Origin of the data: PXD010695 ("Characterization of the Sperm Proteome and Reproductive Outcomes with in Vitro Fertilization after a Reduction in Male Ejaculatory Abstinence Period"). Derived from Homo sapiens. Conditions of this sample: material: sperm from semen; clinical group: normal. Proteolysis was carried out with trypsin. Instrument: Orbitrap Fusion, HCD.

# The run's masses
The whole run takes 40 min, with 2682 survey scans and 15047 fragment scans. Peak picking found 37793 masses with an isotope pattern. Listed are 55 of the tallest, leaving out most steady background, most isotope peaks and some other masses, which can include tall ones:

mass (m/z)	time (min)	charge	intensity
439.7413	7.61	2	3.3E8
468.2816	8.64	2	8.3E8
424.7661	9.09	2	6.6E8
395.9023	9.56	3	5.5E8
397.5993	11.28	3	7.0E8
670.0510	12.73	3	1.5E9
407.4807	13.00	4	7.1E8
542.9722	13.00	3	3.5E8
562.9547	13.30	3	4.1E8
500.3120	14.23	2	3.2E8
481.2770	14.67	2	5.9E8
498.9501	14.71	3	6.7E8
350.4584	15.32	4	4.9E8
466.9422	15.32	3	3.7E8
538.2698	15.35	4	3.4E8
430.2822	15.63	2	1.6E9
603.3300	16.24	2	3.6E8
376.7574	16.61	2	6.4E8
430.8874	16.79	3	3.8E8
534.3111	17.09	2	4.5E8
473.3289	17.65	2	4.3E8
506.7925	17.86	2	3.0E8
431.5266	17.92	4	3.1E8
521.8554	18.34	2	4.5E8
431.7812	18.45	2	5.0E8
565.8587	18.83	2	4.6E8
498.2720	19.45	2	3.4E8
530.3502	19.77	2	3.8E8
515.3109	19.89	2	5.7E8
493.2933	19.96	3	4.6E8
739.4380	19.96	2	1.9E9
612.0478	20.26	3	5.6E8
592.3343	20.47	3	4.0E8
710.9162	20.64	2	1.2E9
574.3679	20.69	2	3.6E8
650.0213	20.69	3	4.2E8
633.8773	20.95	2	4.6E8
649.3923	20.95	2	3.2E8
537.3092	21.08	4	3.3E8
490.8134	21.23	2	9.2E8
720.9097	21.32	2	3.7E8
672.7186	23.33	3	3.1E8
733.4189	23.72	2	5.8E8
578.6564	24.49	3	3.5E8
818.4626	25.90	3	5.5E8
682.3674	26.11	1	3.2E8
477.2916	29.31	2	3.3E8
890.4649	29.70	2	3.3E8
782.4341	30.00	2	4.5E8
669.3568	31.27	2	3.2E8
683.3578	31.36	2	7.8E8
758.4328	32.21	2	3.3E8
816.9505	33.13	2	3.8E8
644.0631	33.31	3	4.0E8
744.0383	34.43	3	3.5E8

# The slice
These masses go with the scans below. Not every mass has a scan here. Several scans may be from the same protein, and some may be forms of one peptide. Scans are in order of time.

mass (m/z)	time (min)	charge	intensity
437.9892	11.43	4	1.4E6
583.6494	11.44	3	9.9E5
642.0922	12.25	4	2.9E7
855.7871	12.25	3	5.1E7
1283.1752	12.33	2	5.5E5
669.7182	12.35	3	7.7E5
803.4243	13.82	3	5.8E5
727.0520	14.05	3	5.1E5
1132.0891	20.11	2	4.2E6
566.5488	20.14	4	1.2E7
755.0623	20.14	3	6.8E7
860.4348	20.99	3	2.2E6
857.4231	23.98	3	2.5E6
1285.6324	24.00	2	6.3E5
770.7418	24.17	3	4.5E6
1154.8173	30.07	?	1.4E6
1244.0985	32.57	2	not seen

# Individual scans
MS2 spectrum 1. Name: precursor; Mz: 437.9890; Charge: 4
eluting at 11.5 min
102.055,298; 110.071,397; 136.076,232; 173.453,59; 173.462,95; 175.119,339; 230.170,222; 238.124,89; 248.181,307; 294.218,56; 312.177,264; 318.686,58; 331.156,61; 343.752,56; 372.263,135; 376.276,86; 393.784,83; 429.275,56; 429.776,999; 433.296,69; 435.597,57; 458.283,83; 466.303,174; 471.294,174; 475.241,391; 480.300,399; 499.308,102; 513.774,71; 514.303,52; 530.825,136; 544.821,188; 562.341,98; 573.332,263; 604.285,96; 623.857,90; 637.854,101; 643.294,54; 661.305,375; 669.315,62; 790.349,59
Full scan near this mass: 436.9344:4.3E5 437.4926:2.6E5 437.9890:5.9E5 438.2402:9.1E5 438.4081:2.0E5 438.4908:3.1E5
ID: (tmt)-K(tmt)VGDTEGEYHR
Est. probability: 0.99
From: A-kinase anchor protein 4 (AKAP4, Q5JQC9)
Peaks accounted for:
175.119	y1
312.177	y2
475.241	y3
238.124	y3++
604.285	y4
661.305	y5
331.156	y5++
790.349	y6
294.218	b1++
343.752	b2++
372.263	b3++
429.776	b4++
480.300	b5++
544.821	b6++
573.332	b7++
637.854	b8++
643.294	y5-H2O
471.294	b5-H2O++
102.055	Imm-E
110.071	Imm-H
136.076	Imm-Y
230.170	whole tag

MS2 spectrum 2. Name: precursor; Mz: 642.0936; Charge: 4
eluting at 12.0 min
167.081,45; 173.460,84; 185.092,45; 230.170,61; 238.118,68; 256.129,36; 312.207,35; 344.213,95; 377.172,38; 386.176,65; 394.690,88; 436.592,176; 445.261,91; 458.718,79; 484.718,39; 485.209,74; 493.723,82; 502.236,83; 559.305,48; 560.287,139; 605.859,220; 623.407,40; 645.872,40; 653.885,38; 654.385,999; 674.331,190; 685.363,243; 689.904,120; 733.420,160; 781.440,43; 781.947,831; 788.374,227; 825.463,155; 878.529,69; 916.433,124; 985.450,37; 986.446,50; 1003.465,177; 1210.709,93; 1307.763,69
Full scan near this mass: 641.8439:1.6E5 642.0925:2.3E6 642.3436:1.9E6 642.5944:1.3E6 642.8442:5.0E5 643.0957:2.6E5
ID: (tmt)-NTN(deam)NNQSPSAPPAK(tmt)PPSTQR
Est. probability: 0.60
Alternatives: (tmt)-NTNN(deam)NQSPSAPPAK(tmt)PPSTQR, 0.40
The doubt is over which residue is modified.
From: A-kinase anchor protein 4 (AKAP4, Q5JQC9)
Peaks accounted for under the best match:
685.363	y6
1210.709	y9
605.859	y9++
1307.763	y10
654.385	y10++
436.592	y10+++
689.904	y11++
733.420	y12++
781.947	y13++
825.463	y14++
344.213	b1
445.261	b2
560.287	b3
674.331	b4
788.374	b5
916.433	b6
1003.465	b7
645.872	y10-NH3++
985.450	b7-H2O
986.446	b7-NH3
167.081	int. SP-H2O
185.092	int. SP
238.118	int. PSA-H2O
256.129	int. PSA
623.407	int. PPAK(tmt)
230.170	whole tag

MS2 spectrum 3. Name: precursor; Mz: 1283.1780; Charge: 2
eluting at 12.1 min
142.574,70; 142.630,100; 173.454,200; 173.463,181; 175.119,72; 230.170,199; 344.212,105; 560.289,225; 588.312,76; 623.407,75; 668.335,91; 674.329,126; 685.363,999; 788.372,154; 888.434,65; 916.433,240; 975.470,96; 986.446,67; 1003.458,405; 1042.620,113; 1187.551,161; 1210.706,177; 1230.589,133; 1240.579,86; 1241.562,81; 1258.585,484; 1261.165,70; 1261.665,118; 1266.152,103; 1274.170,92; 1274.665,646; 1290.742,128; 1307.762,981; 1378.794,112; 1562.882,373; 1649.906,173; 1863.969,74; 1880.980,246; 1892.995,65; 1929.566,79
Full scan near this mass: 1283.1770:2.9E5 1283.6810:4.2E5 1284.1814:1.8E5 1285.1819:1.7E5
ID: (tmt)-NTN(deam)NNQSPSAPPAK(tmt)PPSTQR
Est. probability: 0.90
From: A-kinase anchor protein 4 (AKAP4, Q5JQC9)
Peaks accounted for:
175.119	y1
588.312	y5
685.363	y6
1042.620	y7
1210.706	y9
1307.762	y10
1378.794	y11
1562.882	y13
1649.906	y14
344.212	b1
560.289	b3
674.329	b4
788.372	b5
916.433	b6
1003.458	b7
1187.551	b9
1258.585	b10
1880.980	b14
668.335	y6-NH3
1290.742	y10-NH3
986.446	b7-NH3
1240.579	b10-H2O
1241.562	b10-NH3
1863.969	b14-NH3
888.434	a6
975.470	a7
1230.589	a10
1274.170	p-H2O++
1274.665	p-NH3++
623.407	int. PPAK(tmt)
230.170	whole tag

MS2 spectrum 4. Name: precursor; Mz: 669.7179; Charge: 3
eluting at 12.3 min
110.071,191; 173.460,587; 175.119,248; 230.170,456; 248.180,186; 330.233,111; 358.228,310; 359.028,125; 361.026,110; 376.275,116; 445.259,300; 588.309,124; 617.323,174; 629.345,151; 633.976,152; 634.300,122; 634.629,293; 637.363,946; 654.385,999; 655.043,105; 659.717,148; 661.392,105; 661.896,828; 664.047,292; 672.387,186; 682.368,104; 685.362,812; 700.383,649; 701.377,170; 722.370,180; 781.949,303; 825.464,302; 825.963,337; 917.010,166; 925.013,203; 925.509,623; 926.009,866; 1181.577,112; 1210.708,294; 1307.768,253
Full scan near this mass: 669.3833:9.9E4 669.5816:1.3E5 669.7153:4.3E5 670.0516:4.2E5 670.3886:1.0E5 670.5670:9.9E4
Against scan 3, the neutral mass is about 558.21 Da lighter. The two peak together, so the shorter may have broken off the longer in the ion source. Shared peaks include scan 3's y1, y5, y6, y9 and y10. Moved by the same mass: scan 3's b6 to 358.228 (b1 here), b7 to 445.259 (b2 here), b9 to 629.345 (b4 here), b10 to 700.383 (b5 here).
ID: (tmt)-QSPSAPPAK(tmt)PPSTQR
Est. probability: 0.99
From: A-kinase anchor protein 4 (AKAP4, Q5JQC9)
Peaks accounted for:
175.119	y1
588.309	y5
685.362	y6
1210.708	y9
1307.768	y10
654.385	y10++
781.949	y13++
825.464	y14++
358.228	b1
445.259	b2
629.345	b4
700.383	b5
661.896	b9++
917.010	b14++
682.368	b5-H2O
330.233	a1
672.387	a5
664.047	p-NH3+++
230.170	whole tag
825.963	y14++ iso1

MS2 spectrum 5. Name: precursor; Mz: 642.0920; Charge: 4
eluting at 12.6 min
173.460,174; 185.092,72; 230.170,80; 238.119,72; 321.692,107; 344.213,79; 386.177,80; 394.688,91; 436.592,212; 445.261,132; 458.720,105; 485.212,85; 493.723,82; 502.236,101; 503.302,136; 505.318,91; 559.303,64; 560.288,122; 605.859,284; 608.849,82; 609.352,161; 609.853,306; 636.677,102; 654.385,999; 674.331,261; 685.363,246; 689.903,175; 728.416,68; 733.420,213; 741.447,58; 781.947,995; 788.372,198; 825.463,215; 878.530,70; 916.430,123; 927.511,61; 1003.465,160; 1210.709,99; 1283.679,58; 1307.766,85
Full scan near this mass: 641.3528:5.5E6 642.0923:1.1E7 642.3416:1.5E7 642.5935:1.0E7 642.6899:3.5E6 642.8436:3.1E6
The same neutral mass as scan 3, at another charge and at about the same time. The peaks in common include that scan's b3, b4, b5, b6, b7, y6, y9 and y10.
ID: (tmt)-NTN(deam)NNQSPSAPPAK(tmt)PPSTQR
Est. probability: 0.60
Alternatives: (tmt)-NTNN(deam)NQSPSAPPAK(tmt)PPSTQR, 0.40
The doubt is over which residue is modified.
From: A-kinase anchor protein 4 (AKAP4, Q5JQC9)
Peaks accounted for under the best match:
685.363	y6
1210.709	y9
605.859	y9++
1307.766	y10
654.385	y10++
436.592	y10+++
689.903	y11++
733.420	y12++
781.947	y13++
825.463	y14++
344.213	b1
445.261	b2
560.288	b3
674.331	b4
788.372	b5
916.430	b6
1003.465	b7
185.092	int. SP
230.170	whole tag

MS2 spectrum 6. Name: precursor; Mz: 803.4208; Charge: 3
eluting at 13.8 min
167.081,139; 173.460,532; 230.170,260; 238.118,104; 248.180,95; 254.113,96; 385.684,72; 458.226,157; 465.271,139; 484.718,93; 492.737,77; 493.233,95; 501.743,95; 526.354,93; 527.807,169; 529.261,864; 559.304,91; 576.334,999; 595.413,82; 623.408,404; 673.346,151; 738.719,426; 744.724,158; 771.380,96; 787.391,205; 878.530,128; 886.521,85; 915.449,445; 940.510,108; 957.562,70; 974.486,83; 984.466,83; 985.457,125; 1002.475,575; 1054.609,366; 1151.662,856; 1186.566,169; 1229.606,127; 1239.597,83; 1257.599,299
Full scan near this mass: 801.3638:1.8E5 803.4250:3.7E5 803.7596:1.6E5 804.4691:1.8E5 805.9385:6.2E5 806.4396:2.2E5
ID: (tmt)-NTNNNQSPSAPPAK(tmt)PPSTQ
Est. probability: 0.99
From: A-kinase anchor protein 4 (AKAP4, Q5JQC9)
Peaks accounted for:
529.261	y5
886.521	y6
957.562	y7
1054.609	y8
527.807	y8++
1151.662	y9
576.334	y9++
559.304	b3
673.346	b4
787.391	b5
915.449	b6
1002.475	b7
1186.566	b9
1257.599	b10
940.510	b14++
984.466	b7-H2O
985.457	b7-NH3
1239.597	b10-H2O
974.486	a7
1229.606	a10
526.354	int. PAK(tmt)
623.408	int. PPAK(tmt)
230.170	whole tag

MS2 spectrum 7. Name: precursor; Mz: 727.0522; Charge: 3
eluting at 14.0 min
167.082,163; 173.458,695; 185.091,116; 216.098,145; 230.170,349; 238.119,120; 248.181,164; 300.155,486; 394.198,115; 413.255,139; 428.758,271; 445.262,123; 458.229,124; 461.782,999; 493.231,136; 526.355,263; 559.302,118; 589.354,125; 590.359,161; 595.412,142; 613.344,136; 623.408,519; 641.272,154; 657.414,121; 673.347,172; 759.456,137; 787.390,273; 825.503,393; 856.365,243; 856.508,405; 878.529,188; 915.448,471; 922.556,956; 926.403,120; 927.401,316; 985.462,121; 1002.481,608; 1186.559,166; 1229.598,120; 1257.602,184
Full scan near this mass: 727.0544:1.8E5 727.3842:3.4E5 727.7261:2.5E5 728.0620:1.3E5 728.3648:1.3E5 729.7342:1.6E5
Compared with scan 6, this peptide measures about 229.11 Da lighter. Recurring here: that scan's b3, b4, b5, b6, b7, b9 and b10. Shifted by that mass, divided by the ion's charge: scan 6's y5 to 300.155 (y3 here), y6 to 657.414 (y4 here), y8 to 825.503 (y6 here), y8++ to 413.255 (y6++ here), y9 to 922.556 (y7 here).
ID: (tmt)-NTNNNQSPSAPPAK(tmt)PPS
Est. probability: 0.99
From: A-kinase anchor protein 4 (AKAP4, Q5JQC9)
Peaks accounted for:
300.155	y3
657.414	y4
825.503	y6
413.255	y6++
922.556	y7
461.782	y7++
445.262	b2
559.302	b3
673.347	b4
787.390	b5
915.448	b6
1002.481	b7
1186.559	b9
1257.602	b10
185.091	y2-H2O
985.462	b7-NH3
216.098	int. TN
526.355	int. PAK(tmt)
623.408	int. PPAK(tmt)
230.170	whole tag

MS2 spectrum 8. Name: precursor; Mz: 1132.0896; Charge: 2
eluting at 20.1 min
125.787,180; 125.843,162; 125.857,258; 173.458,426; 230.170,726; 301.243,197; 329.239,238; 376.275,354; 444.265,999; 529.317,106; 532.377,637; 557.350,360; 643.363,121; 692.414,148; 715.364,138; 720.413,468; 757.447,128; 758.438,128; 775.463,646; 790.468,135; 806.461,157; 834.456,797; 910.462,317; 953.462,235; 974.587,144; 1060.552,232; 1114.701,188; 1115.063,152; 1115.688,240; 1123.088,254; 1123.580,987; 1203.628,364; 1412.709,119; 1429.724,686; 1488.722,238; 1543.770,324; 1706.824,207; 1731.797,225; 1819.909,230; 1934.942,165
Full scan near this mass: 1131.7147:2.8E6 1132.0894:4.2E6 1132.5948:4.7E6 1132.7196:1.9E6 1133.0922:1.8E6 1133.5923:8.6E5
ID: (tmt)-VDLYNPEGQQDQDRK(tmt)
Est. probability: 0.99
From: A-kinase anchor protein 4 (AKAP4, Q5JQC9)
Peaks accounted for:
376.275	y1
532.377	y2
775.463	y4
1203.628	y8
1429.724	y10
715.364	y10++
1543.770	y11
1706.824	y12
1819.909	y13
910.462	y13++
1934.942	y14
329.239	b1
444.265	b2
557.350	b3
720.413	b4
834.456	b5
1060.552	b7
1488.722	b11
1731.797	b13
757.447	y4-H2O
758.438	y4-NH3
1412.709	y10-NH3
301.243	a1
692.414	a4
806.461	a5
1123.088	p-H2O++
1123.580	p-NH3++
230.170	whole tag

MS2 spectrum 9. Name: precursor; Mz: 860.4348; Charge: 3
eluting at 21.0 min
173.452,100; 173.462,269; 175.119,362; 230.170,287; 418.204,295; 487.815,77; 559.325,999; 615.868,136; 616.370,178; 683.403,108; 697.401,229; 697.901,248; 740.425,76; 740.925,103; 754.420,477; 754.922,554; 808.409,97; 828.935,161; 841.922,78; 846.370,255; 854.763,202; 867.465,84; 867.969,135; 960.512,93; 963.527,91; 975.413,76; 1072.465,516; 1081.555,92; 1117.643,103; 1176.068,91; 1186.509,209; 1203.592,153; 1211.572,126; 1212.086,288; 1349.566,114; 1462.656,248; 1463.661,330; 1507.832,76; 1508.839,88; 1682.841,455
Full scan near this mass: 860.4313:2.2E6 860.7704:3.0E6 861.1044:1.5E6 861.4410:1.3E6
ID: (tmt)-GVC(cam)K(tmt)VDLYNPEGQQDQDR
Est. probability: 0.90
From: A-kinase anchor protein 4 (AKAP4, Q5JQC9)
Peaks accounted for:
175.119	y1
418.204	y3
846.370	y7
975.413	y8
1072.465	y9
1186.509	y10
1349.566	y11
1462.656	y12
1117.643	b6
559.325	b6++
615.868	b7++
697.401	b8++
1507.832	b9
754.420	b9++
867.465	b11++
1081.555	b15++
854.763	p-NH3+++
230.170	whole tag
616.370	b7++ iso1
697.901	b8++ iso1
754.922	b9++ iso1
867.969	b11++ iso1
1463.661	y12 iso1
1508.839	b9 iso1

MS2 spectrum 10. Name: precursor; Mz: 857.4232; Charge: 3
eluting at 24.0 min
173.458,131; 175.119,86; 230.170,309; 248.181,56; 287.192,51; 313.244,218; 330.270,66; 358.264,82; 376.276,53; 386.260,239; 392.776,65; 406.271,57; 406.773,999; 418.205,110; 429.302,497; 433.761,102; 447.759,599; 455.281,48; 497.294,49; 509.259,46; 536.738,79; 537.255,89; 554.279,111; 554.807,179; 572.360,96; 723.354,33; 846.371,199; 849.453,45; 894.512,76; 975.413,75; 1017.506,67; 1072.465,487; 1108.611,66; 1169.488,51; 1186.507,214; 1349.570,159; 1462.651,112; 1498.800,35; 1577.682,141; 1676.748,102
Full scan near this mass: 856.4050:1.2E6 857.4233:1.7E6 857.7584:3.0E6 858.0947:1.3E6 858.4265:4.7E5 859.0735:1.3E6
Against scan 9, the neutral mass is about 9.03 Da lighter. Recurring here: scan 9's y1, y3, y7, y8, y9, y10, y11 and y12. Shifted by that mass, divided by the ion's charge: scan 9's b6 to 1108.611, b6++ to 554.807, b9 to 1498.800.
ID: (tmt)-GVC(triox)K(tmt)VDLYNPEGQQDQDR
Est. probability: 0.90
From: A-kinase anchor protein 4 (AKAP4, Q5JQC9)
Peaks accounted for:
175.119	y1
418.205	y3
846.371	y7
975.413	y8
1072.465	y9
536.738	y9++
1186.507	y10
1349.570	y11
1462.651	y12
1577.682	y13
1676.748	y14
1017.506	y15++
287.192	b1
386.260	b2
537.255	b3
894.512	b4
447.759	b4++
497.294	b5++
1108.611	b6
554.807	b6++
1498.800	b9
1169.488	y10-NH3
358.264	a2
509.259	a3
572.360	int. K(tmt)VD
723.354	int. C(triox)K(tmt)VD
230.170	whole tag

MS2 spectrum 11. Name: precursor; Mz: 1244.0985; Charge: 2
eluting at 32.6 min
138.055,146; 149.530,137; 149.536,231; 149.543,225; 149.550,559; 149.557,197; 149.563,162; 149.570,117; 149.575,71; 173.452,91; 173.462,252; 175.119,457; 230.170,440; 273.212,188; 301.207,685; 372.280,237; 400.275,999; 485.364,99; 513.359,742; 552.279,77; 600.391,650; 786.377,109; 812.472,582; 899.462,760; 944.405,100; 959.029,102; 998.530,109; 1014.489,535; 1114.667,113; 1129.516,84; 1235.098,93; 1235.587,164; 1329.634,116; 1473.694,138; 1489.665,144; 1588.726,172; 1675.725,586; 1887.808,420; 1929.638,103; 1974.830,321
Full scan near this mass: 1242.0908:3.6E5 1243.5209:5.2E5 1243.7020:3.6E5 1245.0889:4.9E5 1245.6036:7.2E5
ID: (tmt)-AVISPDGEC(cam)SIDDLSFYVN(deam)R
Est. probability: 0.98
From: A-kinase anchor protein 4 (AKAP4, Q5JQC9)
Peaks accounted for:
175.119	y1
552.279	y4
786.377	y6
899.462	y7
1014.489	y8
1129.516	y9
1329.634	y11
1489.665	y12
1675.725	y14
1887.808	y16
944.405	y16++
1974.830	y17
301.207	b1
400.275	b2
513.359	b3
600.391	b4
812.472	b6
998.530	b8
1588.726	b13
273.212	a1
372.280	a2
485.364	a3
1235.098	p-H2O++
1235.587	p-NH3++
230.170	whole tag

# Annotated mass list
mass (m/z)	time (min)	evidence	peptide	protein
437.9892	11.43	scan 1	(tmt)-K(tmt)VGDTEGEYHR	AKAP4
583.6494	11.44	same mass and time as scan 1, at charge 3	(tmt)-K(tmt)VGDTEGEYHR	AKAP4
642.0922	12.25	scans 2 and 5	(tmt)-NTN(deam)NNQSPSAPPAK(tmt)PPSTQR (site uncertain)	AKAP4
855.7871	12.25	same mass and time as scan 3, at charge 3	(tmt)-NTN(deam)NNQSPSAPPAK(tmt)PPSTQR	AKAP4
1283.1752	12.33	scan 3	(tmt)-NTN(deam)NNQSPSAPPAK(tmt)PPSTQR	AKAP4
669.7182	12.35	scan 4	(tmt)-QSPSAPPAK(tmt)PPSTQR	AKAP4
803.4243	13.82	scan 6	(tmt)-NTNNNQSPSAPPAK(tmt)PPSTQ	AKAP4
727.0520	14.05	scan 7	(tmt)-NTNNNQSPSAPPAK(tmt)PPS	AKAP4
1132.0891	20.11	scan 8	(tmt)-VDLYNPEGQQDQDRK(tmt)	AKAP4
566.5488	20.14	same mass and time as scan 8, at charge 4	(tmt)-VDLYNPEGQQDQDRK(tmt)	AKAP4
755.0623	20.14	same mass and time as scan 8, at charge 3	(tmt)-VDLYNPEGQQDQDRK(tmt)	AKAP4
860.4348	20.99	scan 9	(tmt)-GVC(cam)K(tmt)VDLYNPEGQQDQDR	AKAP4
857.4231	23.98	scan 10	(tmt)-GVC(triox)K(tmt)VDLYNPEGQQDQDR	AKAP4
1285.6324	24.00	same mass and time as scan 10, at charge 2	(tmt)-GVC(triox)K(tmt)VDLYNPEGQQDQDR	AKAP4
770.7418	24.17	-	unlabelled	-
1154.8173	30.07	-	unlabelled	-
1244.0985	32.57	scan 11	(tmt)-AVISPDGEC(cam)SIDDLSFYVN(deam)R	AKAP4

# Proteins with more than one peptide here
- Scans 1, 2, 3, 4, 5, 6, 7, 8, 9, 10 and 11: 8 peptides of A-kinase anchor protein 4 (AKAP4, Q5JQC9). These scans cover residues 22-40, 139-149 and 184-223 of its 854 residues.